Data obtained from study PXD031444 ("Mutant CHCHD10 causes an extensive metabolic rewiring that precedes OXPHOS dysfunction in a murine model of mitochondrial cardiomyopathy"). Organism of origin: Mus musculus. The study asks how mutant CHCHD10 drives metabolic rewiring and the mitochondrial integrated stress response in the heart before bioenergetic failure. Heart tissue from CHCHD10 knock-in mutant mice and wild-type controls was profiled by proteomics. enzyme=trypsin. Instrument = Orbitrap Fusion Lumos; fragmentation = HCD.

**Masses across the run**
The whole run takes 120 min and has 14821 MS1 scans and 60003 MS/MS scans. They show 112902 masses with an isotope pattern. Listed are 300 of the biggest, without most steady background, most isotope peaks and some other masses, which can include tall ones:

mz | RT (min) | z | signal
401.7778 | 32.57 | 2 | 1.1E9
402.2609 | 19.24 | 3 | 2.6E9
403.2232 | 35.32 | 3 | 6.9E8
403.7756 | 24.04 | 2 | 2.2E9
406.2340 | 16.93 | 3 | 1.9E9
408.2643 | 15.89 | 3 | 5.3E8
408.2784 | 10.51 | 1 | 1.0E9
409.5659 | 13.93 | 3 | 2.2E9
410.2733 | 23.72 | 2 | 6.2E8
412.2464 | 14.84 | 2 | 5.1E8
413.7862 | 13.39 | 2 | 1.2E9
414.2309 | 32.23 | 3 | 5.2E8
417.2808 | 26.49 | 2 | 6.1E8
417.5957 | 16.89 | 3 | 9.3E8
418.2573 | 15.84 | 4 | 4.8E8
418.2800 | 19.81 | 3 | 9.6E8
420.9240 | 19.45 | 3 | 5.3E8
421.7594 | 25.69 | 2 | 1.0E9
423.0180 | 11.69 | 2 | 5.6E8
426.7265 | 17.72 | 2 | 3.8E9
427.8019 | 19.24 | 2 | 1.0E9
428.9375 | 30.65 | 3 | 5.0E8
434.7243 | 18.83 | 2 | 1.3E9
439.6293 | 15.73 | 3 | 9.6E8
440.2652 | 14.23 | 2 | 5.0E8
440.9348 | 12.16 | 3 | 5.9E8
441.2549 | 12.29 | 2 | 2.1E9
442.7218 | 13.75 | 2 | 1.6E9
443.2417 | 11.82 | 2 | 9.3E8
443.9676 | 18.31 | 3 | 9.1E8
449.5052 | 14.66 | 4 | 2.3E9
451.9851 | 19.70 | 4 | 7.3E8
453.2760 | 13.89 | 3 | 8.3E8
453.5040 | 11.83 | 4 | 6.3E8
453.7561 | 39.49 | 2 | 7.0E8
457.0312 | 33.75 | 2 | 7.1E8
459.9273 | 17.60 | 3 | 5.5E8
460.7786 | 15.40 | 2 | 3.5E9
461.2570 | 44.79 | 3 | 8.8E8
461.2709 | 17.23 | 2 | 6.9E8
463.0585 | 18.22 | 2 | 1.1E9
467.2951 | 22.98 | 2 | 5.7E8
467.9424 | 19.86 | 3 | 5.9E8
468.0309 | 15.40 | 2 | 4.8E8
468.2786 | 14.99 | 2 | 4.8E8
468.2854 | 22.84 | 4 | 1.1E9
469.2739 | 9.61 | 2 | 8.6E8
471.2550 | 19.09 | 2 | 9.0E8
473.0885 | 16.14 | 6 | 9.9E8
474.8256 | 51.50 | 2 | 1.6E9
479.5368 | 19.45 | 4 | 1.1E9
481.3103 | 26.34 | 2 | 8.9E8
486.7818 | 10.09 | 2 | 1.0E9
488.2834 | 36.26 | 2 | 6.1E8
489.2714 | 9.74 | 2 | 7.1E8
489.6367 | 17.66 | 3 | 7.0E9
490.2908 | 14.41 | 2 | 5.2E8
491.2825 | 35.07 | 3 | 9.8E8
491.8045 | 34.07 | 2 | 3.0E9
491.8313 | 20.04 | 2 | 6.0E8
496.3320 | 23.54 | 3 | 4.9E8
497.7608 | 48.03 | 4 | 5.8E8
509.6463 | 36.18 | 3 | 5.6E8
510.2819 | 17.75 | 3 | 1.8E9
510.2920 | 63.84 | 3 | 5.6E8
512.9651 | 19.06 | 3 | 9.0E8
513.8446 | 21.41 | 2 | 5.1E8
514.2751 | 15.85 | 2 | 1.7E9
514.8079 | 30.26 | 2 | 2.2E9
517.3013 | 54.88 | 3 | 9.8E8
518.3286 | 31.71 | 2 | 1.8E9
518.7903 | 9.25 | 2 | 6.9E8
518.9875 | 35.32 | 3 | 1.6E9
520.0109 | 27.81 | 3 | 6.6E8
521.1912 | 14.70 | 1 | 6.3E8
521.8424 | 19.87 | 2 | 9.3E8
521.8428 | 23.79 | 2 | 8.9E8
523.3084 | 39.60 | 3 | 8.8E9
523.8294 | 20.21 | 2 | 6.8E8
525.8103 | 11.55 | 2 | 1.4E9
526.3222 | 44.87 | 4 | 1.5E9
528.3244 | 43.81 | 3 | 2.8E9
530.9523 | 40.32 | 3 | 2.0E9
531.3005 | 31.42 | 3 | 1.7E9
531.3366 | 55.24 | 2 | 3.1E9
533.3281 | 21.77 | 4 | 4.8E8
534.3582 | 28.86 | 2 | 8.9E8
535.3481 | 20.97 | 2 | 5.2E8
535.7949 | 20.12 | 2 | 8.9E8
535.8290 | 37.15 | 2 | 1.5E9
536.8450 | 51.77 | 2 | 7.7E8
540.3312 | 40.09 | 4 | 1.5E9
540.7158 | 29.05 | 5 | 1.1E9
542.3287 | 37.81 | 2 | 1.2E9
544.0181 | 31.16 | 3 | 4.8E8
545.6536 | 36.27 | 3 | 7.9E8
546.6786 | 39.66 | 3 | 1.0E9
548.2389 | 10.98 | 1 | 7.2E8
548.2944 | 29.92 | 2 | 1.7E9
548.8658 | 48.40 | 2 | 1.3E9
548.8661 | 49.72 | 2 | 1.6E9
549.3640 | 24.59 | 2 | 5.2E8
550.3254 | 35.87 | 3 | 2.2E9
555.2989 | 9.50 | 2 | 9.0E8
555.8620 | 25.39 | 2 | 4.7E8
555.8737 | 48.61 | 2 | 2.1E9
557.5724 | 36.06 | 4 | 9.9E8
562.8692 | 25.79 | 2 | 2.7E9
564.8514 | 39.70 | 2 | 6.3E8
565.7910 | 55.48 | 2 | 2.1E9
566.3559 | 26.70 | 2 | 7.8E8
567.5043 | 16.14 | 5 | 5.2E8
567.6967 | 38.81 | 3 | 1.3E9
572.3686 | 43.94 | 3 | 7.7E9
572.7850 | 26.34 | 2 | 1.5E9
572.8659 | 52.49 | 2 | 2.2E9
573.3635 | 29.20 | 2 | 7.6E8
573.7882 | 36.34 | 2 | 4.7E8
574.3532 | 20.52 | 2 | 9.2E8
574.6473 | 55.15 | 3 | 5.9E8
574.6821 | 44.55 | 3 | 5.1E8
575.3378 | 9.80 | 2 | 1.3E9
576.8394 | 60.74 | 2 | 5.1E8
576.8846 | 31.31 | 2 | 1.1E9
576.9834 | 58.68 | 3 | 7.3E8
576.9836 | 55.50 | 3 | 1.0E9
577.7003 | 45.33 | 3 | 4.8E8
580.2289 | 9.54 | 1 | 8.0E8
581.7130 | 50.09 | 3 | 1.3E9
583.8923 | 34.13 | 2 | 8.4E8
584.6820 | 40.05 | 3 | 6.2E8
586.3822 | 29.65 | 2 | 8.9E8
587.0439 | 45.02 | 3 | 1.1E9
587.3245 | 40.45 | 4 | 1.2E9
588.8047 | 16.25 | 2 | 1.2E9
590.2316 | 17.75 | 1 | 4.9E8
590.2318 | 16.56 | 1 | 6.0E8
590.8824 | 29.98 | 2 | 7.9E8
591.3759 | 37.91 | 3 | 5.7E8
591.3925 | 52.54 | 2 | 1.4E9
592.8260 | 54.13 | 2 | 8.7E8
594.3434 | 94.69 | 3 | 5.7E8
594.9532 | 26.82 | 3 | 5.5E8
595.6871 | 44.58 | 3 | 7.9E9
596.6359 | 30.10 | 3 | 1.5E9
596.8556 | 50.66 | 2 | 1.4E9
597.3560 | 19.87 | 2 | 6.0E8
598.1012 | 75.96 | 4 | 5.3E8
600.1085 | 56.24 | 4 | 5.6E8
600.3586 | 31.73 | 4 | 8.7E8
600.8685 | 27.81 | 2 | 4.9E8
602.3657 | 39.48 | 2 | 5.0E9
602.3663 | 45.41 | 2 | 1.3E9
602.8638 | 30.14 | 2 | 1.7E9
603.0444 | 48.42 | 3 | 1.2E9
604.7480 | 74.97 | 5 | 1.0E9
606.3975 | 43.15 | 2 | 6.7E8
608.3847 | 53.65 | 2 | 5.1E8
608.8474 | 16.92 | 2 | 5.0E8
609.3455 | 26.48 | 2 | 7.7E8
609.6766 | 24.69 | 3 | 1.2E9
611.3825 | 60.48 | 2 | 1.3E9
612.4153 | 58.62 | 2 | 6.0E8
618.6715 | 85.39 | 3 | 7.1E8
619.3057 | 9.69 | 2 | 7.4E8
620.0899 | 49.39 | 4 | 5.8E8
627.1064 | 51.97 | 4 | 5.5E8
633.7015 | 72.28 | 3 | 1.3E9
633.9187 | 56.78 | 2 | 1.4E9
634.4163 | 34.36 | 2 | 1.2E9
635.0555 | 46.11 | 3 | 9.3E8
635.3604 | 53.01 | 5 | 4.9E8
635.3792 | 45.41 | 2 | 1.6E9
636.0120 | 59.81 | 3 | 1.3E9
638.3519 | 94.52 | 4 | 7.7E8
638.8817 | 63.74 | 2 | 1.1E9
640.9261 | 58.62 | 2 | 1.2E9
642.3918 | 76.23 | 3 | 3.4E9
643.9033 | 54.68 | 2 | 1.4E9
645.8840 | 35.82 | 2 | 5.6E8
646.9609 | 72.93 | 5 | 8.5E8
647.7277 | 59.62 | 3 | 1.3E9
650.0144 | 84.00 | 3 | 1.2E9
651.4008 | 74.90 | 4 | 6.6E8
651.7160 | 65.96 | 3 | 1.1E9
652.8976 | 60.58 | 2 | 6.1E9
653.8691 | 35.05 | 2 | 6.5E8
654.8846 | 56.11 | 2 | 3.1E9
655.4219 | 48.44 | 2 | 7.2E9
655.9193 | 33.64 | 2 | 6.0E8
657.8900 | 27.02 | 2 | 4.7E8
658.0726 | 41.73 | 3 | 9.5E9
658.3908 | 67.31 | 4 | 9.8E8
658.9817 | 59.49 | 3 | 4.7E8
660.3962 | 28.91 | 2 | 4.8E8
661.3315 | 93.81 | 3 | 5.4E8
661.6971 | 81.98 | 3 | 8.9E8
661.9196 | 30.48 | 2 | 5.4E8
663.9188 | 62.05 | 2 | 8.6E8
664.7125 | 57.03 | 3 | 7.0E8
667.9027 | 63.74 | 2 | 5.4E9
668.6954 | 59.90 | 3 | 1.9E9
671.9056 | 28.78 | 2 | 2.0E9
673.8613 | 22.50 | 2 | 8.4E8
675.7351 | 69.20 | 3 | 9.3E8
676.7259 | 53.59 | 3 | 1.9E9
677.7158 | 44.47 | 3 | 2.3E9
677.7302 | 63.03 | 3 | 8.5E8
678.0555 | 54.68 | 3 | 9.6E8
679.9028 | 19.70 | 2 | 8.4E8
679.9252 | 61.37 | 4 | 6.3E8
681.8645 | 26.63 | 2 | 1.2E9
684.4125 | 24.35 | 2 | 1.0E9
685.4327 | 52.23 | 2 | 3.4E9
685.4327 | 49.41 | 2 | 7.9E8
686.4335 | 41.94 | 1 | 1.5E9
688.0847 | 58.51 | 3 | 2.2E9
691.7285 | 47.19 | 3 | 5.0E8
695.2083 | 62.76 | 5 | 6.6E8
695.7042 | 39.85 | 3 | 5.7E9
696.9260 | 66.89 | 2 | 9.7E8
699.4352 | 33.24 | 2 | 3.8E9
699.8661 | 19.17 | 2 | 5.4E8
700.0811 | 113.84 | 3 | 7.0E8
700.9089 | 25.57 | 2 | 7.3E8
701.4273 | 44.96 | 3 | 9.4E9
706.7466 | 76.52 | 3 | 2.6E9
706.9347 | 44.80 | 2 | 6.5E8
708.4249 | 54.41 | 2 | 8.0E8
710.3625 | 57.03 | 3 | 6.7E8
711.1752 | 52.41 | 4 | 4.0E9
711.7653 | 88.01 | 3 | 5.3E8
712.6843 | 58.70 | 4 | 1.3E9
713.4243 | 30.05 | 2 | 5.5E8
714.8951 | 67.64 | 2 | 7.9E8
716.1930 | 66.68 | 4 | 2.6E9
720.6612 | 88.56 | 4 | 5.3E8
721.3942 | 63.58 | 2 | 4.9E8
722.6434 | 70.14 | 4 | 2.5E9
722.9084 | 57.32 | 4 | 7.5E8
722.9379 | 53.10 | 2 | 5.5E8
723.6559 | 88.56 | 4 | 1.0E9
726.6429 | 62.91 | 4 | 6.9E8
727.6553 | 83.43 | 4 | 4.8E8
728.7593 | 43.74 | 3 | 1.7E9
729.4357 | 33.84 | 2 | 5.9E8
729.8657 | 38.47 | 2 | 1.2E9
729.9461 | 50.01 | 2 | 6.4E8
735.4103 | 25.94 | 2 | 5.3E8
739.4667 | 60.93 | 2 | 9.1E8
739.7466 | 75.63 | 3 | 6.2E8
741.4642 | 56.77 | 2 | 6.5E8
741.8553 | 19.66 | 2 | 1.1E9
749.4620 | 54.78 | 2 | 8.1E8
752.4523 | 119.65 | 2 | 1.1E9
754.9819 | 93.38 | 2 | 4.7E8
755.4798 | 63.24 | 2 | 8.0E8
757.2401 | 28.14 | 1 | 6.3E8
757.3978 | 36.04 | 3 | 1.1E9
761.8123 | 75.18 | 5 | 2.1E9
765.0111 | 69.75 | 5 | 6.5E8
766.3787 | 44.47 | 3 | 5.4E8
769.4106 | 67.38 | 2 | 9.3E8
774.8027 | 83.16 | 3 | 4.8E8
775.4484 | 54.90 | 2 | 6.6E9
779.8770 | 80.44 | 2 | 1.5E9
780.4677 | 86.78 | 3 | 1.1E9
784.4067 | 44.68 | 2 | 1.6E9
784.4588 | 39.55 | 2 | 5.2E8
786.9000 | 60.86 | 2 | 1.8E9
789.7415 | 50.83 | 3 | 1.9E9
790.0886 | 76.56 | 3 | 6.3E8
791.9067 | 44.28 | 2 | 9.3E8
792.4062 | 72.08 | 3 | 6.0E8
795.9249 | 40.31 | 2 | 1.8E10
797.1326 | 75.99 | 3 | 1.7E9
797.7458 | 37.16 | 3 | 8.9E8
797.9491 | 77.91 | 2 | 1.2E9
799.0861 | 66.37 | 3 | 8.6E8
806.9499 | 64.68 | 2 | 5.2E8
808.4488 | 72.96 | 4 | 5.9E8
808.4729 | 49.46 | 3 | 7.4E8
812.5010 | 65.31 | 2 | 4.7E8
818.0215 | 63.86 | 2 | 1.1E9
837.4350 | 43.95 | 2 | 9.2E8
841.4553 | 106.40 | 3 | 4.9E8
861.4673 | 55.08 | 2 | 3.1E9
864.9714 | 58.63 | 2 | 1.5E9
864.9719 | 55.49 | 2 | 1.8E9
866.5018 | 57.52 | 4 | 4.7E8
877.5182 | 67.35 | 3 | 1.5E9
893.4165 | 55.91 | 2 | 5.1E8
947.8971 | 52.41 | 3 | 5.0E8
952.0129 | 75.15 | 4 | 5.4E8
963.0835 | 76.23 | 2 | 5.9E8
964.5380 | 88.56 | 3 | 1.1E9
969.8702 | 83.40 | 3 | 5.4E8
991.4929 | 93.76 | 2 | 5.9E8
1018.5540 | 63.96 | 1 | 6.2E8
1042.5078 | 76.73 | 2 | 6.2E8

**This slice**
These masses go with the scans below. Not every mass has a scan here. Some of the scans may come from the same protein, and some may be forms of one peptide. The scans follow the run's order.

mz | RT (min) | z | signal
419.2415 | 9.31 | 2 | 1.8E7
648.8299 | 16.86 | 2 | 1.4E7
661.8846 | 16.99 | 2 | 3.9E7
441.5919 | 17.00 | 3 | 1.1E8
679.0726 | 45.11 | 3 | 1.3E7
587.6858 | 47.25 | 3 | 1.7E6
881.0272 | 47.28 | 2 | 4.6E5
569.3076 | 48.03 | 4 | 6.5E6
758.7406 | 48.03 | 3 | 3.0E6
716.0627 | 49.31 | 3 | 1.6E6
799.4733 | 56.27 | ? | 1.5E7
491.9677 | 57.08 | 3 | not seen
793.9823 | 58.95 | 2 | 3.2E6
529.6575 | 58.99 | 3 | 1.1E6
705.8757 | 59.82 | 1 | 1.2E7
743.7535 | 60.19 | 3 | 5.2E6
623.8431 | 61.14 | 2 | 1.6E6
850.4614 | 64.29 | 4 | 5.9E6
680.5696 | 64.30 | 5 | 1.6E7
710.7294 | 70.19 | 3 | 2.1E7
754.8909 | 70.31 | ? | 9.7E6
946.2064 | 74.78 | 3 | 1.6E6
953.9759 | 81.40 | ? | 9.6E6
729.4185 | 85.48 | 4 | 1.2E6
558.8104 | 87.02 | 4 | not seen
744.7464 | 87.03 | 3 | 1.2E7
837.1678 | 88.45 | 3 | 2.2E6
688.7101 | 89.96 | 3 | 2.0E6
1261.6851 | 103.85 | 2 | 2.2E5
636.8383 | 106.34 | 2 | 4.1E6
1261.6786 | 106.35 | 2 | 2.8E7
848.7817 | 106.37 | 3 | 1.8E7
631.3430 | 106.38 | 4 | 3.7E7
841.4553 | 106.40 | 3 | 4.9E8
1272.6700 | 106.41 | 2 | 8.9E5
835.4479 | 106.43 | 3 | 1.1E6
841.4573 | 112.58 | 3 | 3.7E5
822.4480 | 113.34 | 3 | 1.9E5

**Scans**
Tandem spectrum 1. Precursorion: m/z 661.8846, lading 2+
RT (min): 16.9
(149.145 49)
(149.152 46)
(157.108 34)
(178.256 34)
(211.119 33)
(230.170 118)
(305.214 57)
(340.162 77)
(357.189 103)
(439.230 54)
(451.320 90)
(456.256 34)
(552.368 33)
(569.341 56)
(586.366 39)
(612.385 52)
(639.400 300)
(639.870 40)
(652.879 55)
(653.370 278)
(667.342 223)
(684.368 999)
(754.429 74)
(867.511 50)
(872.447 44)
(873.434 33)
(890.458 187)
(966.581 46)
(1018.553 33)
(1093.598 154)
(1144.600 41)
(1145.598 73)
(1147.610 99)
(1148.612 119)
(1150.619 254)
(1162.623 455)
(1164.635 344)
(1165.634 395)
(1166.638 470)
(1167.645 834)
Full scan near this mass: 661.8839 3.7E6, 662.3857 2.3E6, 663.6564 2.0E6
Suggested sequence: RAEVLDSTK[+304.2071]
Posterior probability: 99%
Other possibilities: n/a
What each peak is: [(211.119, "b2-NH3"), (305.214, "whole tag"), (340.162, "b3-NH3"), (357.189, "b3"), (439.230, "b4-NH3"), (451.320, "y1"), (456.256, "b4"), (552.368, "y2"), (569.341, "b5"), (639.400, "y3"), (652.879, "parent-H2O++"), (653.370, "parent-NH3++"), (667.342, "b6-NH3"), (684.368, "b6"), (754.429, "y4"), (867.511, "y5"), (872.447, "b8"), (966.581, "y6")]

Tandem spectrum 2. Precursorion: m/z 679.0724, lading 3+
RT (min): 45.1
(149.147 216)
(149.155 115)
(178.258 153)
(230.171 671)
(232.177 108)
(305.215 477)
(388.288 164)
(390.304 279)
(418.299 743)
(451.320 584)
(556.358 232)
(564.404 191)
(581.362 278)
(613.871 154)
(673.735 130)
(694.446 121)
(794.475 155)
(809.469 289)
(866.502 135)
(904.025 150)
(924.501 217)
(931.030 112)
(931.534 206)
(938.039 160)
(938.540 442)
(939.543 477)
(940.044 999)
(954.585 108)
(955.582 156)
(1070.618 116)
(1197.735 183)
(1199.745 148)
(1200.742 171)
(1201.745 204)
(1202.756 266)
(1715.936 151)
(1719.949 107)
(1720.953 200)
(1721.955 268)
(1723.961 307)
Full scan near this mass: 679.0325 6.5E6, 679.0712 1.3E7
Suggested sequence: [+304.2071]-IYIDDNNK[+304.2071]K[+304.2071]
Posterior probability: 99%
Other possibilities: n/a
What each peak is: [(305.215, "whole tag"), (390.304, "a1"), (418.299, "b1"), (451.320, "y1"), (556.358, "y4++"), (581.362, "b2"), (613.871, "y5++"), (694.446, "b3"), (809.469, "b4"), (924.501, "b5")]

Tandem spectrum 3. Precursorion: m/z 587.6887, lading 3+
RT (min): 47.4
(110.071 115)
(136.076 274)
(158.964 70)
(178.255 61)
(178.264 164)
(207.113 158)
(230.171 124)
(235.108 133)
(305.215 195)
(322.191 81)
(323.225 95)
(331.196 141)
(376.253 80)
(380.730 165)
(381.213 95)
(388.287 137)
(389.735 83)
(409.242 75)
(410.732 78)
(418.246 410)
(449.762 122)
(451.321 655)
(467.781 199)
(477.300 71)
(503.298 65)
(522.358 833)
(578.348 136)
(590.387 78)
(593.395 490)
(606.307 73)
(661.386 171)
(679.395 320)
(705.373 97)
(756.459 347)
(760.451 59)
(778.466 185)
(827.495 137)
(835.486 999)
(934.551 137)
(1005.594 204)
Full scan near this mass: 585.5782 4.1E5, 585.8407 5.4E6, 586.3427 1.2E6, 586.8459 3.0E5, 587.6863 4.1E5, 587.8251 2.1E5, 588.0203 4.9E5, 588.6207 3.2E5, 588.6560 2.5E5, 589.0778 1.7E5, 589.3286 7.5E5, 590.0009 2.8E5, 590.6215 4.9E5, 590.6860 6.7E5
Suggested sequence: [+304.2071]-ATTTVGVAYAAK[+304.2071]
Posterior probability: 99%
Other possibilities: n/a
What each peak is: [(136.076, "Y immonium"), (207.113, "int. AY-CO"), (235.108, "int. AY"), (305.215, "whole tag"), (376.253, "b1"), (451.321, "y1"), (477.300, "b2"), (522.358, "y2"), (578.348, "b3"), (593.395, "y3"), (661.386, "b4-H2O"), (679.395, "b4"), (756.459, "y4"), (760.451, "b5-H2O"), (778.466, "b5"), (827.495, "y5"), (835.486, "b6"), (934.551, "b7"), (1005.594, "b8")]

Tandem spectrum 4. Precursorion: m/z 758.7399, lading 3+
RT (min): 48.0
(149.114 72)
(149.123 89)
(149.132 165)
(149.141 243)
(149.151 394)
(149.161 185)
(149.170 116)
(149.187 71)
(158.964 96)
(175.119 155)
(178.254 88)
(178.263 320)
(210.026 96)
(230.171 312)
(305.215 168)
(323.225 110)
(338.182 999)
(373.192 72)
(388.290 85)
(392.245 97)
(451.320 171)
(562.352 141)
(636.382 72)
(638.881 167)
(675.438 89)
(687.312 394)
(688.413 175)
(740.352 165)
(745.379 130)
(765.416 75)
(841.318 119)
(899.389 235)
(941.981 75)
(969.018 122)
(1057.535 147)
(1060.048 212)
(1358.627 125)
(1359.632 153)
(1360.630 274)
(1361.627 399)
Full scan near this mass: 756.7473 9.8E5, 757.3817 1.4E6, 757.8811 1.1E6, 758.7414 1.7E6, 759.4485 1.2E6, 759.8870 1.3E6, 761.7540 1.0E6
Suggested sequence: [+304.2071]-SHTDVK[+304.2071]VPDFSDYR
Posterior probability: 99%
Other possibilities: n/a
What each peak is: [(175.119, "y1"), (305.215, "whole tag"), (338.182, "y2"), (373.192, "b4++"), (392.245, "b1"), (638.881, "b6++"), (687.312, "y5"), (688.413, "b7++"), (745.379, "b4"), (765.416, "y10++"), (899.389, "y7"), (941.981, "y13++"), (969.018, "b12++")]

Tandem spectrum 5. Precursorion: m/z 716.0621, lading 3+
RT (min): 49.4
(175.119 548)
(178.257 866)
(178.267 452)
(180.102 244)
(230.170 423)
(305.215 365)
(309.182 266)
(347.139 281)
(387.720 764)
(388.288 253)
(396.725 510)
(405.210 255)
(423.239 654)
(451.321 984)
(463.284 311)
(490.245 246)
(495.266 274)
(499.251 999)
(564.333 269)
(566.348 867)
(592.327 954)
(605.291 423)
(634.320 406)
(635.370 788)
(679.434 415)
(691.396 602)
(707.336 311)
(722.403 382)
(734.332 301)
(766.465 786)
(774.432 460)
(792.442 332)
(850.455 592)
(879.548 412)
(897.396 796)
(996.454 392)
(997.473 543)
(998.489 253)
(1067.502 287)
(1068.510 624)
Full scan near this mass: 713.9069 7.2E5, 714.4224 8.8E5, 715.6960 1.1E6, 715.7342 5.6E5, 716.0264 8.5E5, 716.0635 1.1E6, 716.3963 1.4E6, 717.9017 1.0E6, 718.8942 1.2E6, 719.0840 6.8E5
Suggested sequence: [+304.2071]-GTTASQM[+15.9949]AQALSLDK[+304.2071]
Posterior probability: 99%
Other possibilities: n/a
What each peak is: [(305.215, "whole tag"), (347.139, "int. QM[+15.9949]A"), (451.321, "y1"), (463.284, "b2"), (564.333, "b3"), (566.348, "y2"), (635.370, "b4"), (679.434, "y3"), (722.403, "b5"), (766.465, "y4"), (850.455, "b6"), (879.548, "y5")]

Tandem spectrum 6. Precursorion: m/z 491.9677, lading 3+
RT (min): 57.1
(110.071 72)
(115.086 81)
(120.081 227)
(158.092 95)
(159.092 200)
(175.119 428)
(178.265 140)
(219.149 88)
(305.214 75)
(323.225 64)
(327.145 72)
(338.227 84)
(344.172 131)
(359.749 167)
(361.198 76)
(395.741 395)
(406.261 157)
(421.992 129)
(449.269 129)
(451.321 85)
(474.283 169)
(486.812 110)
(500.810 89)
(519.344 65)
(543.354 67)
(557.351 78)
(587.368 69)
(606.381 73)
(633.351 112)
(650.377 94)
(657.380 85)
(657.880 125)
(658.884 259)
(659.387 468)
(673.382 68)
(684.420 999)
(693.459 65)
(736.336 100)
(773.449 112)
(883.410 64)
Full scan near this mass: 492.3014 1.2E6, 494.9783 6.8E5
Suggested sequence: [+304.2071]-TIRDPILWR
Posterior probability: 99%
Other possibilities: n/a
What each peak is: [(158.092, "y1-NH3"), (159.092, "W immonium"), (175.119, "y1"), (305.214, "whole tag"), (338.227, "b3++"), (344.172, "y2-NH3"), (361.198, "y2"), (395.741, "b4++"), (406.261, "b1"), (474.283, "y3"), (500.810, "b6++"), (519.344, "b2"), (557.351, "b7++"), (587.368, "y4"), (684.420, "y5"), (773.449, "b4-NH3")]

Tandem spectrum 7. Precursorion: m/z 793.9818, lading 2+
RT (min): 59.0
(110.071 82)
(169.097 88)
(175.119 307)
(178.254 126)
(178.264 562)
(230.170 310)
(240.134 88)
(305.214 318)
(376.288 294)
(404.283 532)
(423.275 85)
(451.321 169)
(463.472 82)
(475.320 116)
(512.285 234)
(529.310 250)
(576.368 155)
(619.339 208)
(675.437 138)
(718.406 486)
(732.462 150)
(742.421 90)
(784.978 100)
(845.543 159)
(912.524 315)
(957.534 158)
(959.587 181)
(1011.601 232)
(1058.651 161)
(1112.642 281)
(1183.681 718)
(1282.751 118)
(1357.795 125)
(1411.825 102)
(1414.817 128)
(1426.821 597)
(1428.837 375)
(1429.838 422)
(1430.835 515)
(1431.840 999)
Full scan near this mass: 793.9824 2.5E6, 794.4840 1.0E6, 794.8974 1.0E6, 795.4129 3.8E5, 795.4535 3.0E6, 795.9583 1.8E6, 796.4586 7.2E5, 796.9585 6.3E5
Suggested sequence: [+304.2071]-VATVGLNVPASVR
Posterior probability: 99%
Other possibilities: n/a
What each peak is: [(169.097, "int. PA"), (175.119, "y1"), (305.214, "whole tag"), (376.288, "a1"), (404.283, "b1"), (475.320, "b2"), (512.285, "y5-NH3"), (529.310, "y5"), (576.368, "b3"), (675.437, "b4"), (732.462, "b5"), (742.421, "y7"), (784.978, "parent-H2O++"), (845.543, "b6"), (912.524, "y9"), (959.587, "b7"), (1011.601, "y10"), (1058.651, "b8"), (1112.642, "y11"), (1183.681, "y12")]

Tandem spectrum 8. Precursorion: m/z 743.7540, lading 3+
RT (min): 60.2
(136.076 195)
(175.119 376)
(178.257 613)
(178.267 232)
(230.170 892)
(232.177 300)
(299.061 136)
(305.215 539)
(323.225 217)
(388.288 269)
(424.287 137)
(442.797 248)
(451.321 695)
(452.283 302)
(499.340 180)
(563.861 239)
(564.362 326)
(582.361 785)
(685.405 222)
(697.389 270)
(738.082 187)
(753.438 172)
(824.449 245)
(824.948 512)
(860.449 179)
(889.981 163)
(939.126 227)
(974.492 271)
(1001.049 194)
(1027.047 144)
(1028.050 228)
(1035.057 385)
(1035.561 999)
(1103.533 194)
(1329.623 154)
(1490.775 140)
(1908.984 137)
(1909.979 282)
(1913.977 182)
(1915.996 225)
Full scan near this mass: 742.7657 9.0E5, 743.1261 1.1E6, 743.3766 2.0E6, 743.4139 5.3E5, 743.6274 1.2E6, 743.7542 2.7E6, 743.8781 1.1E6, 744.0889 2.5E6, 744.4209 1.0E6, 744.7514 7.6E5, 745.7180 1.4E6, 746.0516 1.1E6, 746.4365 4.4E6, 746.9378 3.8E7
Suggested sequence: [+304.2071]-FK[+304.2071]LEENYDMK[+304.2071]
Posterior probability: 99%
Other possibilities: n/a
What each peak is: [(136.076, "Y immonium"), (305.215, "whole tag"), (424.287, "a1"), (442.797, "b2++"), (451.321, "y1"), (452.283, "b1"), (499.340, "b3++"), (563.861, "b4++"), (564.362, "b4++ 13C"), (582.361, "y2"), (685.405, "b6++"), (697.389, "y3"), (738.082, "parent-NH3+++"), (824.449, "b8++"), (860.449, "y4"), (974.492, "y5"), (1103.533, "y6")]

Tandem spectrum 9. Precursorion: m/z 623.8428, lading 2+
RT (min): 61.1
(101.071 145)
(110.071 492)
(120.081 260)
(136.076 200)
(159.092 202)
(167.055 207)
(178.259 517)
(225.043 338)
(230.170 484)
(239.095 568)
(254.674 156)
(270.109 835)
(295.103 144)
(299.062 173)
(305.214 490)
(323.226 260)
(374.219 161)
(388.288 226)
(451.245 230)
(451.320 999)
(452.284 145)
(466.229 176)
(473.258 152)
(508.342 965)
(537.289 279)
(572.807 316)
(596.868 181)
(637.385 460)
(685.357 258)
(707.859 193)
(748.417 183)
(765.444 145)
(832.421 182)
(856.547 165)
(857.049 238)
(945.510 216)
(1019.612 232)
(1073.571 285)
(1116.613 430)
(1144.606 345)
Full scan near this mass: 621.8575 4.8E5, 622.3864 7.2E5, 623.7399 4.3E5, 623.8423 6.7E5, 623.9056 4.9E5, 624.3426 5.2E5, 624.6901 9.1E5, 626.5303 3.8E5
Suggested sequence: no reliable match

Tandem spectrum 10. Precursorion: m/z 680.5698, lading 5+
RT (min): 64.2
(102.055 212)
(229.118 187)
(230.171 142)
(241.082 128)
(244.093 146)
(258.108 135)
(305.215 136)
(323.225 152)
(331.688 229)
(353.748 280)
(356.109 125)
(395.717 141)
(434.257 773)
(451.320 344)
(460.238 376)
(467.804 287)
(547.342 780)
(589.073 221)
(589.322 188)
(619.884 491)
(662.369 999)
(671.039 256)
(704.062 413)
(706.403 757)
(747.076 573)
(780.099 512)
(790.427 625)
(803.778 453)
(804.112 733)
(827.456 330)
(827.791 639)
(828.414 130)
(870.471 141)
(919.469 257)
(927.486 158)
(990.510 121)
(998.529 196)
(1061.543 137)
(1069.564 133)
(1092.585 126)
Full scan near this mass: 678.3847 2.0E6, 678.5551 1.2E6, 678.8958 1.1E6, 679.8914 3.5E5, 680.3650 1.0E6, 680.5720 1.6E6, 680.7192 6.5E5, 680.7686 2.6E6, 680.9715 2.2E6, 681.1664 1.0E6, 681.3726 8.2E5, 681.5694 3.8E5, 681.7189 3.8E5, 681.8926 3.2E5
Suggested sequence: [+304.2071]-EIDQEAAVEVSQLRDPQHDLDRVK[+304.2071]
Posterior probability: 99%
Other possibilities: n/a
What each peak is: [(102.055, "E immonium"), (229.118, "int. ID"), (244.093, "int. DQ"), (258.108, "int. QE"), (305.215, "whole tag"), (353.748, "y3++"), (434.257, "b1"), (451.320, "y1"), (467.804, "y5++"), (547.342, "b2"), (662.369, "b3"), (671.039, "y14+++"), (704.062, "y15+++"), (706.403, "y9++"), (747.076, "y16+++"), (780.099, "y17+++"), (790.427, "b4"), (803.778, "y18+++"), (804.112, "y18+++ 13C"), (827.456, "y19+++"), (827.791, "y19+++ 13C"), (870.471, "y20+++"), (919.469, "b5"), (990.510, "b6"), (1061.543, "b7")]

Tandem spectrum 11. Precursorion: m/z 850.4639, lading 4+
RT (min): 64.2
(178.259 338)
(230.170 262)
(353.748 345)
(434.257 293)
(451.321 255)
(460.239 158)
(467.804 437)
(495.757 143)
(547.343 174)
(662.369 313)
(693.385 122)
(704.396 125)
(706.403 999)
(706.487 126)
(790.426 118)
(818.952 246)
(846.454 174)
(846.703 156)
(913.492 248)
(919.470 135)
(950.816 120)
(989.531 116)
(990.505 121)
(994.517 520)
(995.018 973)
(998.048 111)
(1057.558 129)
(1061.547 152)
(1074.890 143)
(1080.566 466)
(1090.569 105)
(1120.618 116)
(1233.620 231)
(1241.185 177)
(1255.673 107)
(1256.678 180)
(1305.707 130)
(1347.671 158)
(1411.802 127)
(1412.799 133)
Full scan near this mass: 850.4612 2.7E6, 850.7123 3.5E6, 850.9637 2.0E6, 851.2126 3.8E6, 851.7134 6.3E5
Same neutral mass as scan 10, at another charge and at about the same time. Shared peaks include scan 10's b4, b5, b6, b7, y1, y3++, y5++ and y9++.
Suggested sequence: [+304.2071]-EIDQEAAVEVSQLRDPQHDLDRVK[+304.2071]
Posterior probability: 90%
Other possibilities: n/a
What each peak is: [(353.748, "y3++"), (434.257, "b1"), (451.321, "y1"), (467.804, "y5++"), (547.343, "b2"), (662.369, "b3"), (706.403, "y9++"), (706.487, "y3"), (790.426, "b4"), (919.470, "b5"), (990.505, "b6"), (994.517, "b15++"), (995.018, "b15++ 13C"), (1061.547, "b7"), (1411.802, "y9"), (1412.799, "y9 13C")]

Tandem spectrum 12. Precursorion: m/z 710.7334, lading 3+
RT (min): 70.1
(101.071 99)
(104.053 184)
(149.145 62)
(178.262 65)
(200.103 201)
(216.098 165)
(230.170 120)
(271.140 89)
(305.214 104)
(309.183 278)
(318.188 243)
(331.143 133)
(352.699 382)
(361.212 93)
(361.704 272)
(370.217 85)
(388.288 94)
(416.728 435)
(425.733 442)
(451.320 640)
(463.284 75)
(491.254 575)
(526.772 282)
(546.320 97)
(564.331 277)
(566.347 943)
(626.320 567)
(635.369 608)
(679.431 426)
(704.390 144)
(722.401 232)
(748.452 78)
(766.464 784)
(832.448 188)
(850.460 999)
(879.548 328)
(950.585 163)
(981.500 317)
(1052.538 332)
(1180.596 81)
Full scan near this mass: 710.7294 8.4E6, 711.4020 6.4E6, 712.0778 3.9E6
Relative to scan 5, this peptide measures about 15.99 Da lighter. Shared peaks include scan 5's b4, b5, b6, y1, y2, y3, y4 and y5.
Suggested sequence: [+304.2071]-GTTASQMAQALSLDK[+304.2071]
Posterior probability: 99%
Other possibilities: n/a
What each peak is: [(101.071, "Q immonium"), (104.053, "M immonium"), (200.103, "int. AQ"), (216.098, "int. SQ"), (271.140, "int. AQA"), (305.214, "whole tag"), (331.143, "int. QMA"), (451.320, "y1"), (463.284, "b2"), (546.320, "b3-H2O"), (564.331, "b3"), (566.347, "y2"), (635.369, "b4"), (679.431, "y3"), (704.390, "b5-H2O"), (722.401, "b5"), (748.452, "y4-H2O"), (766.464, "y4"), (832.448, "b6-H2O"), (850.460, "b6"), (879.548, "y5"), (950.585, "y6"), (981.500, "b7"), (1052.538, "b8"), (1180.596, "b9")]

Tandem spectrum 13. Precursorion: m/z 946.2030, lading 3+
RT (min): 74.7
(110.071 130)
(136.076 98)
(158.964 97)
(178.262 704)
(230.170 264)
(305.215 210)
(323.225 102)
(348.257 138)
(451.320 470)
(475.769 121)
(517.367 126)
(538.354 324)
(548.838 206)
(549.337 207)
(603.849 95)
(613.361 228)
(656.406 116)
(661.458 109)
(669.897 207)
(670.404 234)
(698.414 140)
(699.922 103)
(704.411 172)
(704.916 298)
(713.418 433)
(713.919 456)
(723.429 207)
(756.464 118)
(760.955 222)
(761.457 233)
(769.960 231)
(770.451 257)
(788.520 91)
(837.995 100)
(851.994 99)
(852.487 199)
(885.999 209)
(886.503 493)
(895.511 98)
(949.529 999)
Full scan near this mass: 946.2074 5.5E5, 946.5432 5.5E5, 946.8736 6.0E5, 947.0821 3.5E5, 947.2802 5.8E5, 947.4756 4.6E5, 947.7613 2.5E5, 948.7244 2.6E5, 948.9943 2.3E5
Suggested sequence: [+304.2071]-MK[+304.2071]IDELSLYSVPEGQSK[+304.2071]
Posterior probability: 99%
Other possibilities: n/a
What each peak is: [(136.076, "Y immonium"), (305.215, "whole tag"), (451.320, "y1"), (538.354, "y2"), (548.838, "b4++"), (549.337, "b4++ 13C"), (613.361, "b5++"), (669.897, "b6++"), (670.404, "b6++ 13C"), (704.411, "b7-H2O++"), (713.418, "b7++"), (713.919, "b7++ 13C"), (723.429, "y4"), (760.955, "b8-H2O++"), (761.457, "b8-H2O++ 13C"), (769.960, "b8++"), (885.999, "b10-H2O++"), (886.503, "b10-NH3++"), (949.529, "y6")]

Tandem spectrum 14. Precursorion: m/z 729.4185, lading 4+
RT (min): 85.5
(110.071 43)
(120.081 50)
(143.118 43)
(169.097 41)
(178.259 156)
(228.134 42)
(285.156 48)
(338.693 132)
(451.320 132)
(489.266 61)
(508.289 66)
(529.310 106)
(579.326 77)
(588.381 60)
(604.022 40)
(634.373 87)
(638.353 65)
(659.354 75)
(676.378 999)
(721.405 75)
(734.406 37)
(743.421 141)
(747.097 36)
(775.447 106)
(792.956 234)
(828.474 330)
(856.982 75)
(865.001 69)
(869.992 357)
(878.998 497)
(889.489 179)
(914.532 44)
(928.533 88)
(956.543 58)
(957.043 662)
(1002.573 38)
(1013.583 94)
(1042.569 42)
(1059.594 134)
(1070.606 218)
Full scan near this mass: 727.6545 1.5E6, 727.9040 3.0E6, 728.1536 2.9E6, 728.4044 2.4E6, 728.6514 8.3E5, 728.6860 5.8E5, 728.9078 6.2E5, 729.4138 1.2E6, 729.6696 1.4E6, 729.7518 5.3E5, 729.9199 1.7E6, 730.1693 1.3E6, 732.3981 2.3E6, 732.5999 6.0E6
Suggested sequence: [+304.2071]-ESLSGQAAARPLVATVGLNVPASVRF
Posterior probability: 99%
Other possibilities: n/a
What each peak is: [(120.081, "F immonium"), (169.097, "int. PA"), (228.134, "int. LN"), (285.156, "int. GLN"), (338.693, "y6++"), (508.289, "y4"), (579.326, "y5"), (634.373, "b3"), (638.353, "b10++"), (659.354, "y6-NH3"), (676.378, "y6"), (721.405, "b4"), (743.421, "b12++"), (775.447, "y7"), (792.956, "b13++"), (828.474, "b14++"), (869.992, "b15-H2O++"), (878.998, "b15++"), (889.489, "y8"), (928.533, "b16++"), (957.043, "b17++"), (1002.573, "y9"), (1013.583, "b18++"), (1042.569, "y10-NH3"), (1059.594, "y10"), (1070.606, "b19++")]

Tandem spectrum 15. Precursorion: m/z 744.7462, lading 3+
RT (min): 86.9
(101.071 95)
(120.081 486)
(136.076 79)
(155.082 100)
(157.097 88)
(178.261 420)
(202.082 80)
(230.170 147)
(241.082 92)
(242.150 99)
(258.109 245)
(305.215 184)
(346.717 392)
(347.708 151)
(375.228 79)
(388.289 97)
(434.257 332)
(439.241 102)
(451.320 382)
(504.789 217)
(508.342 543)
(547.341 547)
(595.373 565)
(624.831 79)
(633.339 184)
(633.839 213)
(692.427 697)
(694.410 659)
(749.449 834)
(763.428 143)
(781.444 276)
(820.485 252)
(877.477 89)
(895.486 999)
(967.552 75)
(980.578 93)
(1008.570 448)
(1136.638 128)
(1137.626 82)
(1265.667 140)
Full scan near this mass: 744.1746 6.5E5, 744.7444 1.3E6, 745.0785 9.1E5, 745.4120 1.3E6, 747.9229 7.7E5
Suggested sequence: [+304.2071]-ELFSNLQEFAGPSGK[+304.2071]
Posterior probability: 99%
Other possibilities: n/a
What each peak is: [(101.071, "Q immonium"), (120.081, "F immonium"), (155.082, "int. GP"), (202.082, "int. SN"), (242.150, "int. LQ"), (258.109, "int. QE"), (305.215, "whole tag"), (346.717, "y4++"), (375.228, "y5++"), (434.257, "b1"), (451.320, "y1"), (508.342, "y2"), (547.341, "b2"), (595.373, "y3"), (692.427, "y4"), (694.410, "b3"), (749.449, "y5"), (763.428, "b4-H2O"), (781.444, "b4"), (820.485, "y6"), (877.477, "b5-H2O"), (895.486, "b5"), (967.552, "y7"), (980.578, "a6"), (1008.570, "b6"), (1136.638, "b7"), (1265.667, "b8")]

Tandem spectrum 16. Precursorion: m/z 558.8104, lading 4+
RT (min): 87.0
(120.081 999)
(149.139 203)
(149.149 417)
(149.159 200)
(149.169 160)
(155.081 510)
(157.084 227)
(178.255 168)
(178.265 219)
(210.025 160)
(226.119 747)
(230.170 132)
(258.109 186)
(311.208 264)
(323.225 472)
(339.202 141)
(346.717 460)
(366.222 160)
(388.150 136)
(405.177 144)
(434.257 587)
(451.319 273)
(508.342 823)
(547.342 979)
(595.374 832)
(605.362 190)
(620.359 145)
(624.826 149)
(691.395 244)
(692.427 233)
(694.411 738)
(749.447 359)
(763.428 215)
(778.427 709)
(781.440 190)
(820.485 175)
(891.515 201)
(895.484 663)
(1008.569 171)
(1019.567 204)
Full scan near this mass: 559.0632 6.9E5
Same neutral mass as scan 15, in a different charge state and at about the same time. Recurring here: scan 15's b6, y1, y2, y3, y4, y4++, y5 and y6.
Suggested sequence: [+304.2071]-ELFSNLQEFAGPSGK[+304.2071]
Posterior probability: 99%
Other possibilities: n/a
What each peak is: [(120.081, "F immonium"), (155.081, "int. GP"), (226.119, "int. AGP"), (258.109, "int. QE"), (346.717, "y4++"), (366.222, "y5-H2O++"), (405.177, "int. QEF"), (434.257, "b1"), (451.319, "y1"), (508.342, "y2"), (547.342, "b2"), (595.374, "y3"), (692.427, "y4"), (694.411, "b3"), (749.447, "y5"), (763.428, "b4-H2O"), (781.440, "b4"), (820.485, "y6"), (895.484, "b5"), (1008.569, "b6")]

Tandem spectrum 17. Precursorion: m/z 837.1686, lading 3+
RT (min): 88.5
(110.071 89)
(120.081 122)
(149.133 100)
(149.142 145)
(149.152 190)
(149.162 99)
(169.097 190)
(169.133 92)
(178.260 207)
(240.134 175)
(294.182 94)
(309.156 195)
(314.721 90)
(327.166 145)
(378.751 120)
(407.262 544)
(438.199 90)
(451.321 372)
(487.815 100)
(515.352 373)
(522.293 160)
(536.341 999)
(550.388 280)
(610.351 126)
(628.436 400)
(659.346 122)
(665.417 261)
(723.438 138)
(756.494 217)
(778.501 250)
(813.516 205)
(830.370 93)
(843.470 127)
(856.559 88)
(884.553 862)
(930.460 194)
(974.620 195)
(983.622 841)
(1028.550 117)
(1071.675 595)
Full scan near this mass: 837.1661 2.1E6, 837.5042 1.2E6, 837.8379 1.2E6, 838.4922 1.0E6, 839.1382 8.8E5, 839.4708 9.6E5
Suggested sequence: [+304.2071]-PLLQGAVPAASEPPVLDVK[+304.2071]
Posterior probability: 99%
Other possibilities: n/a
What each peak is: [(169.097, "int. PA"), (240.134, "int. PAA"), (294.182, "int. PPV"), (327.166, "int. PAAS"), (451.321, "y1"), (487.815, "y6++"), (515.352, "b2"), (522.293, "int. PPVLD"), (536.341, "y7++"), (550.388, "y2"), (628.436, "b3"), (665.417, "y3"), (756.494, "b4"), (778.501, "y4"), (813.516, "b5"), (856.559, "a6"), (884.553, "b6"), (974.620, "y6"), (983.622, "b7"), (1071.675, "y7")]

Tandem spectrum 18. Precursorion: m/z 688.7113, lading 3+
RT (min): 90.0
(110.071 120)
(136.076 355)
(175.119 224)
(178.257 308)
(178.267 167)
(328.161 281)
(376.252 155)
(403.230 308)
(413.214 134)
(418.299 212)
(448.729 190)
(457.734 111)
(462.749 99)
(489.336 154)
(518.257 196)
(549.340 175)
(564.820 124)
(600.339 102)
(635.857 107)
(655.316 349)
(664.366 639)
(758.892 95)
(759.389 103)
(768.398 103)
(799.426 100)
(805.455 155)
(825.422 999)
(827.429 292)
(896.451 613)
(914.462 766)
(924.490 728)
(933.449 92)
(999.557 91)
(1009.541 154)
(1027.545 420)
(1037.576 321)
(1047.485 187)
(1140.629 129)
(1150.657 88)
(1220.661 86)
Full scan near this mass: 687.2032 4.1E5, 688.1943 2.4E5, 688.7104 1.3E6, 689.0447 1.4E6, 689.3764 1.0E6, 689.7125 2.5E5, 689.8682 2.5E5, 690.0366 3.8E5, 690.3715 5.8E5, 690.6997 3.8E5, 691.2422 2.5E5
Suggested sequence: [+304.2071]-LMDYSLLVGIHDVER
Posterior probability: 99%
Other possibilities: n/a
What each peak is: [(110.071, "H immonium"), (136.076, "Y immonium"), (175.119, "y1"), (328.161, "y5++"), (403.230, "y3"), (413.214, "y7++"), (418.299, "b1"), (462.749, "y8++"), (518.257, "y4"), (549.340, "b2"), (655.316, "y5"), (664.366, "b3"), (768.398, "y6"), (825.422, "y7"), (827.429, "b4"), (896.451, "b5-H2O"), (914.462, "b5"), (924.490, "y8"), (999.557, "a6"), (1009.541, "b6-H2O"), (1027.545, "b6"), (1037.576, "y9"), (1140.629, "b7"), (1150.657, "y10"), (1220.661, "y11-NH3")]

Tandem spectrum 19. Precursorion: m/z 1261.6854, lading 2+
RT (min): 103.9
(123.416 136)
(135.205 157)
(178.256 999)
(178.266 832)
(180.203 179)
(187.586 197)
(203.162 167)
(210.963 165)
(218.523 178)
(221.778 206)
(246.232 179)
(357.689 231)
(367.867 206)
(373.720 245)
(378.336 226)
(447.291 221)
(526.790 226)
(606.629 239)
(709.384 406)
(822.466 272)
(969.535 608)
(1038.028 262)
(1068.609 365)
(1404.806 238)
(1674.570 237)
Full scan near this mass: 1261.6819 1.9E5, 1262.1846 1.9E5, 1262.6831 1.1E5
Suggested sequence: [+304.2071]-AAFDIFVLGAEDGC[+57.0215]ISTK[+304.2071]
Posterior probability: 90%
Other possibilities: n/a
What each peak is: [(447.291, "b2"), (709.384, "b4"), (822.466, "b5"), (969.535, "b6"), (1068.609, "b7")]

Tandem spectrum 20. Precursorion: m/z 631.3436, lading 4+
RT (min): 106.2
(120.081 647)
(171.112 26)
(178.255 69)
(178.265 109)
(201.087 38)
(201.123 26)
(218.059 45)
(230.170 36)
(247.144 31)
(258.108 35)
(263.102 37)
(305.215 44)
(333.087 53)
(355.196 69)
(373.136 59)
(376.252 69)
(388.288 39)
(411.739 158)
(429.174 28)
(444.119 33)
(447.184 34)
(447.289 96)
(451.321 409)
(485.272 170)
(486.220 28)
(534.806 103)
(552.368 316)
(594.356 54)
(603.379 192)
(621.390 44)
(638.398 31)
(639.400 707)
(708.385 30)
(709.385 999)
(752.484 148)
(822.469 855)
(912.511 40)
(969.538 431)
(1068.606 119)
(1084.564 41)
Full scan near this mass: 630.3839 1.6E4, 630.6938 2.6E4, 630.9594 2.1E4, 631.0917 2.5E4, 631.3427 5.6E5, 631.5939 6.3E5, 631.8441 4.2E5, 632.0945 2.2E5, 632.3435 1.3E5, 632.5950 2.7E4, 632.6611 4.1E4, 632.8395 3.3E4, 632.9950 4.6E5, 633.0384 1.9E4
The same neutral mass as scan 19, in a different charge state, but 2 min later. Shared peaks include scan 19's b2, b4, b5, b6 and b7.
Suggested sequence: [+304.2071]-AAFDIFVLGAEDGC[+57.0215]ISTK[+304.2071]
Posterior probability: 99%
Other possibilities: n/a
What each peak is: [(120.081, "F immonium"), (171.112, "int. LG"), (201.087, "int. AE"), (201.123, "int. IS"), (218.059, "int. GC[+57.0215]"), (247.144, "int. FV"), (258.108, "int. GAE"), (263.102, "int. FD"), (305.215, "whole tag"), (333.087, "int. DGC[+57.0215]"), (373.136, "int. GAED"), (376.252, "b1"), (447.289, "b2"), (451.321, "y1"), (485.272, "y6++"), (552.368, "y2"), (594.356, "b3"), (621.390, "y3-H2O"), (639.400, "y3"), (709.385, "b4"), (752.484, "y4"), (822.469, "b5"), (912.511, "y5"), (969.538, "b6"), (1068.606, "b7"), (1084.564, "y7")]

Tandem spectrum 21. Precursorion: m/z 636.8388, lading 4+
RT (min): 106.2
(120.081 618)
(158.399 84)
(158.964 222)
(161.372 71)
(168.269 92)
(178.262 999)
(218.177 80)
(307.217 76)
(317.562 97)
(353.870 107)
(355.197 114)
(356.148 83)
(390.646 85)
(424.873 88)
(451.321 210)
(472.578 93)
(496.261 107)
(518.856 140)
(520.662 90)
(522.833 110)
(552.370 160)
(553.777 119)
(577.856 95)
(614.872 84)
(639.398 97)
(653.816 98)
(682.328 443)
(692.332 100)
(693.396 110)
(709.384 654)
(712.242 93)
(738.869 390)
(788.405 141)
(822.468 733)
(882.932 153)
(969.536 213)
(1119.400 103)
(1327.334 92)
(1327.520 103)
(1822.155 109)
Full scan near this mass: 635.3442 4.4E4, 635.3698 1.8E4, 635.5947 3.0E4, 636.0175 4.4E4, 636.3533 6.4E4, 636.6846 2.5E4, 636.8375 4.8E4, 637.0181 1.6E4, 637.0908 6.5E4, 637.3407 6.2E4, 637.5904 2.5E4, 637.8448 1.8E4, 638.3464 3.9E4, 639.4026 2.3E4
Against scan 19, this peptide measures about 21.97 Da heavier. Recurring here: scan 19's b4, b5 and b6.
Suggested sequence: [+304.2071]-AAFDIFVLGAEDGC[+57.0215]ISTK[+304.2071] with a sodium ion in place of a proton (+21.982 Da) (unlocalised)
Posterior probability: 90%
Other possibilities: n/a
What each peak is: [(120.081, "F immonium"), (451.321, "y1"), (552.370, "y2"), (553.777, "y7++"), (639.398, "y3"), (653.816, "y9++"), (682.328, "y10++"), (709.384, "b4"), (738.869, "y11++"), (788.405, "y12++"), (822.468, "b5"), (969.536, "b6")]

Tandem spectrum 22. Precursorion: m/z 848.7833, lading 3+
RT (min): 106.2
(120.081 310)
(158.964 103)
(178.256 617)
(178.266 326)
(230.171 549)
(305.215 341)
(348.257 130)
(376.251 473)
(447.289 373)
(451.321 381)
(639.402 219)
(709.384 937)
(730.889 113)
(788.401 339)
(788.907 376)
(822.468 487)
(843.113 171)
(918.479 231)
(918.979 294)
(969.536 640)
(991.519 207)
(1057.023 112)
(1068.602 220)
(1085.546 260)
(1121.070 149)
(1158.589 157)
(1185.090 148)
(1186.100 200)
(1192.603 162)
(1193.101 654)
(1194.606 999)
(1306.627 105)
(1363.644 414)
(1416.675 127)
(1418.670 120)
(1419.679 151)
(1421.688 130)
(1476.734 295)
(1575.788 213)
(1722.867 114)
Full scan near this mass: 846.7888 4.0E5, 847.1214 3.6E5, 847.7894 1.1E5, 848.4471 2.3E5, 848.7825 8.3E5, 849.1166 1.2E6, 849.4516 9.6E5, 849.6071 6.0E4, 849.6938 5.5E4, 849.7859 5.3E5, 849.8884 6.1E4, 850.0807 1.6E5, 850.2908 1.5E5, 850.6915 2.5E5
The same neutral mass as scan 21, at another charge and at about the same time. A modification may sit on another residue here, which would move the fragments between the two sites. The peaks in common include scan 21's b4, b5, b6, y1, y3 and y12++.
Suggested sequence: [+304.2071]-AAFDIFVLGAEDGC[+57.0215]ISTK[+304.2071] and a sodium ion in place of a proton (+21.982 Da), position not fixed by the fragments
Posterior probability: 90%
Other possibilities: n/a
What each peak is: [(120.081, "F immonium"), (305.215, "whole tag"), (348.257, "a1"), (376.251, "b1"), (447.289, "b2"), (451.321, "y1"), (639.402, "y3"), (709.384, "b4"), (788.401, "y12++"), (788.907, "y12++ 13C"), (822.468, "b5"), (843.113, "parent-NH3+++"), (918.479, "y14++"), (918.979, "y14++ 13C"), (969.536, "b6"), (1068.602, "b7"), (1306.627, "y9"), (1363.644, "y10"), (1476.734, "y11"), (1575.788, "b12"), (1722.867, "y13")]

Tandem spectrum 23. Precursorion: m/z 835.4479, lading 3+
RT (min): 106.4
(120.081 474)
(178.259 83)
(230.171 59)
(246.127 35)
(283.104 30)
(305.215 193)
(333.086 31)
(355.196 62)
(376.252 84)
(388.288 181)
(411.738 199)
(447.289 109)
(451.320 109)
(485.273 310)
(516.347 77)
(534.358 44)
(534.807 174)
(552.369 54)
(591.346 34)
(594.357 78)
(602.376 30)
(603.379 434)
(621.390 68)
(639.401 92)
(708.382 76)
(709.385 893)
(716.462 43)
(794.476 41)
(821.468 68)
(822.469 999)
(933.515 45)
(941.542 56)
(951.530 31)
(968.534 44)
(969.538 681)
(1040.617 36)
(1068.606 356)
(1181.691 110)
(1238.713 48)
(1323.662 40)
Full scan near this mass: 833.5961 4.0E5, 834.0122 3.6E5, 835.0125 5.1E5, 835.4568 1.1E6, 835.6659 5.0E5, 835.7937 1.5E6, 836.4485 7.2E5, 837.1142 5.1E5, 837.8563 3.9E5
Suggested sequence: [+304.2071]-AAFDIFVLGAEDGC[+57.0215]IST[-18.0106]K[+304.2071]
Posterior probability: 40%
Other possibilities: [+304.2071]-AAFDIFVLGAEDGC[+57.0215]IS[-18.0106]TK[+304.2071], 35%
The site of the modification is ambiguous.
What each peak is (best match): [(120.081, "F immonium"), (305.215, "whole tag"), (333.086, "int. DGC[+57.0215]"), (376.252, "b1"), (447.289, "b2"), (451.320, "y1"), (516.347, "y2-H2O"), (534.358, "y2"), (594.357, "b3"), (603.379, "y3-H2O"), (621.390, "y3"), (709.385, "b4"), (716.462, "y4-H2O"), (794.476, "a5"), (822.469, "b5"), (933.515, "y6-H2O"), (941.542, "a6"), (951.530, "y6"), (969.538, "b6"), (1040.617, "a7"), (1068.606, "b7"), (1181.691, "b8"), (1238.713, "b9"), (1323.662, "y10")]

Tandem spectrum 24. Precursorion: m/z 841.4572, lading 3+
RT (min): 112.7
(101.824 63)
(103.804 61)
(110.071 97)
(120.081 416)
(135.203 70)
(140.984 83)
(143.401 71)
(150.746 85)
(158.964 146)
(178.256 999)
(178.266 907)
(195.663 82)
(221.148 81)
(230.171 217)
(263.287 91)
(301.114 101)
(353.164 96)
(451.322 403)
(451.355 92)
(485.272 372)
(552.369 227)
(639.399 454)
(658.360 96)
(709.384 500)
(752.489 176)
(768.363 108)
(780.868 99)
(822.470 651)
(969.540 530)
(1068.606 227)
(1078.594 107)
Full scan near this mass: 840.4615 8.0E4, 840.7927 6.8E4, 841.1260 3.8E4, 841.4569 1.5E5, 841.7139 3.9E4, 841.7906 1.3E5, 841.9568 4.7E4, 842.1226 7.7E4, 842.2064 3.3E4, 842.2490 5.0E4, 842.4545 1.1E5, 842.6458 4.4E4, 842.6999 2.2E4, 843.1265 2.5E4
The same neutral mass as scan 20, in a different charge state, but 6 min later. Recurring here: scan 20's b5, b6, b7, y1, y2, y3, y4 and y6++.
Suggested sequence: [+304.2071]-AAFDIFVLGAEDGC[+57.0215]ISTK[+304.2071]
Posterior probability: 99%
Other possibilities: n/a
What each peak is: [(120.081, "F immonium"), (451.322, "y1"), (485.272, "y6++"), (552.369, "y2"), (639.399, "y3"), (709.384, "b4"), (752.489, "y4"), (822.470, "b5"), (969.540, "b6"), (1068.606, "b7")]

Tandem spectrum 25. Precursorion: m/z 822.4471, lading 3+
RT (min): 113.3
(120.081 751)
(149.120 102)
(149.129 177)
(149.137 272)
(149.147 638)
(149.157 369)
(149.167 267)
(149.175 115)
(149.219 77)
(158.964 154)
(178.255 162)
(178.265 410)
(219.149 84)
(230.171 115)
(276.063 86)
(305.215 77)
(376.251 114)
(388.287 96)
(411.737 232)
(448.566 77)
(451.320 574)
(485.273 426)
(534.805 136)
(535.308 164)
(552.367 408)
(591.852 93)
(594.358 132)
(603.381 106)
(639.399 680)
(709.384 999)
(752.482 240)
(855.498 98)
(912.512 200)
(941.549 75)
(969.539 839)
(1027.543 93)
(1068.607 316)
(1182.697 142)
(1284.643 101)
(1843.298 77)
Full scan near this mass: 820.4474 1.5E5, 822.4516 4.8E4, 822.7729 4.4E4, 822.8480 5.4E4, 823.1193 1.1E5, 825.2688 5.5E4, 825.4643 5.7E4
Against scan 20, the neutral mass is about 57.03 Da lighter. Shared peaks include scan 20's b3, b4, b6, b7, y1, y2, y3 and y4. Shifted by that mass: scan 20's y5 to 855.498, y7 to 1027.543.
Suggested sequence: [+304.2071]-AAFDIFVLGAEDGCISTK[+304.2071]
Posterior probability: 99%
Other possibilities: n/a
What each peak is: [(120.081, "F immonium"), (276.063, "int. DGC"), (305.215, "whole tag"), (376.251, "b1"), (451.320, "y1"), (552.367, "y2"), (594.358, "b3"), (639.399, "y3"), (709.384, "b4"), (752.482, "y4"), (855.498, "y5"), (912.512, "y6"), (969.539, "b6"), (1027.543, "y7"), (1068.607, "b7"), (1284.643, "y10")]

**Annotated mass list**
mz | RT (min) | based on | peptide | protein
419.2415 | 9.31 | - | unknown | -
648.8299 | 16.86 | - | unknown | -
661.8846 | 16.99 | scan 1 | RAEVLDSTK[+304.2071] | Uqcrfs1
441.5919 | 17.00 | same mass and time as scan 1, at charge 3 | RAEVLDSTK[+304.2071] | Uqcrfs1
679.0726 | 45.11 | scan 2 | [+304.2071]-IYIDDNNK[+304.2071]K[+304.2071] | Pip4k2a
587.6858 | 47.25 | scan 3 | [+304.2071]-ATTTVGVAYAAK[+304.2071] | Uqcrfs1
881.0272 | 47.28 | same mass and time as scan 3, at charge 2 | [+304.2071]-ATTTVGVAYAAK[+304.2071] | Uqcrfs1
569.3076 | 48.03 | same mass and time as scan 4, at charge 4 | [+304.2071]-SHTDVK[+304.2071]VPDFSDYR | Uqcrfs1
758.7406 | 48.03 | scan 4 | [+304.2071]-SHTDVK[+304.2071]VPDFSDYR | Uqcrfs1
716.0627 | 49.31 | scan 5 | [+304.2071]-GTTASQM[+15.9949]AQALSLDK[+304.2071] | Serpinb6b
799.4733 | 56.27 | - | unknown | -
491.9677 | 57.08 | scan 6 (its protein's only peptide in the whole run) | [+304.2071]-TIRDPILWR | Fbxo4 (rests on one peptide)
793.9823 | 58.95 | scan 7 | [+304.2071]-VATVGLNVPASVR | Uqcrfs1
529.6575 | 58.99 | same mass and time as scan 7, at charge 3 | [+304.2071]-VATVGLNVPASVR | Uqcrfs1
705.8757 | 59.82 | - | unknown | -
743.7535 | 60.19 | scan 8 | [+304.2071]-FK[+304.2071]LEENYDMK[+304.2071] | Serpinb6b
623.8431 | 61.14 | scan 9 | unknown | -
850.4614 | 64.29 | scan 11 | [+304.2071]-EIDQEAAVEVSQLRDPQHDLDRVK[+304.2071] | Uqcrfs1
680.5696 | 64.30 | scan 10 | [+304.2071]-EIDQEAAVEVSQLRDPQHDLDRVK[+304.2071] | Uqcrfs1
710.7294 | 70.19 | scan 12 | [+304.2071]-GTTASQMAQALSLDK[+304.2071] | Serpinb6b
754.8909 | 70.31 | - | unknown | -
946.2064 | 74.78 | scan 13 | [+304.2071]-MK[+304.2071]IDELSLYSVPEGQSK[+304.2071] | Apoo
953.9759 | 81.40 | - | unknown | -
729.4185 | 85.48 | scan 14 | [+304.2071]-ESLSGQAAARPLVATVGLNVPASVRF | Uqcrfs1
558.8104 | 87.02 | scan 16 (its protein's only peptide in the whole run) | [+304.2071]-ELFSNLQEFAGPSGK[+304.2071] | Methig1 (rests on one peptide)
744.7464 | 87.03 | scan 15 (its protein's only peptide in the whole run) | [+304.2071]-ELFSNLQEFAGPSGK[+304.2071] | Methig1 (rests on one peptide)
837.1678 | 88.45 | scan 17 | [+304.2071]-PLLQGAVPAASEPPVLDVK[+304.2071] | Uqcrfs1
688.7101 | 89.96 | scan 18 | [+304.2071]-LMDYSLLVGIHDVER | Pip4k2a
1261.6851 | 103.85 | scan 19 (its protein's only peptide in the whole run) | [+304.2071]-AAFDIFVLGAEDGC[+57.0215]ISTK[+304.2071] | Tnnc1 (rests on one peptide)
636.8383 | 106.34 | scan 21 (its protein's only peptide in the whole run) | [+304.2071]-AAFDIFVLGAEDGC[+57.0215]ISTK[+304.2071], carrying a sodium ion in place of a proton (+21.982 Da) at an undetermined site | Tnnc1 (rests on one peptide)
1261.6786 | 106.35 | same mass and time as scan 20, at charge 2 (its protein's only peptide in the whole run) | [+304.2071]-AAFDIFVLGAEDGC[+57.0215]ISTK[+304.2071] | Tnnc1 (rests on one peptide)
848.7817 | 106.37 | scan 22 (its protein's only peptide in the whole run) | [+304.2071]-AAFDIFVLGAEDGC[+57.0215]ISTK[+304.2071] with a sodium ion in place of a proton (+21.982 Da); the site is not settled | Tnnc1 (rests on one peptide)
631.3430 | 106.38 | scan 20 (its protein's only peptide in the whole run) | [+304.2071]-AAFDIFVLGAEDGC[+57.0215]ISTK[+304.2071] | Tnnc1 (rests on one peptide)
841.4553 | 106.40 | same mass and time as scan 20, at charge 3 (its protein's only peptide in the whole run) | [+304.2071]-AAFDIFVLGAEDGC[+57.0215]ISTK[+304.2071] | Tnnc1 (rests on one peptide)
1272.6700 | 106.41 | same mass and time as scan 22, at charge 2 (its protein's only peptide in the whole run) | [+304.2071]-AAFDIFVLGAEDGC[+57.0215]ISTK[+304.2071] plus a sodium ion in place of a proton (+21.982 Da), site not determined | Tnnc1 (rests on one peptide)
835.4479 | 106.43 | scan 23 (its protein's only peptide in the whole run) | [+304.2071]-AAFDIFVLGAEDGC[+57.0215]IST[-18.0106]K[+304.2071] (only a guess) | Tnnc1, if the peptide is right (rests on one peptide)
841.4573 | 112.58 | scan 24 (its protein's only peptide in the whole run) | [+304.2071]-AAFDIFVLGAEDGC[+57.0215]ISTK[+304.2071] | Tnnc1 (rests on one peptide)
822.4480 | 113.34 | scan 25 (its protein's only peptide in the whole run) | [+304.2071]-AAFDIFVLGAEDGCISTK[+304.2071] | Tnnc1 (rests on one peptide)

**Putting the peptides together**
- Scans 1, 3, 4, 7, 10, 11, 14 and 17: 7 peptides of Cytochrome b-c1 complex subunit Rieske, mitochondrial (Uqcrfs1, Q9CR68). These scans cover residues 28-46, 53-101, 119-130 and 183-206 of its 274 residues.
- Scans 2 and 18: 2 peptides of Phosphatidylinositol 5-phosphate 4-kinase type-2 alpha (Pip4k2a, O70172). These scans cover residues 245-253 and 271-285 of its 405 residues.
- Scans 5, 8 and 12: 2 peptides of NK13 (Serpinb6b, O08804). These scans cover residues 47-61 and 276-285 of its 377 residues.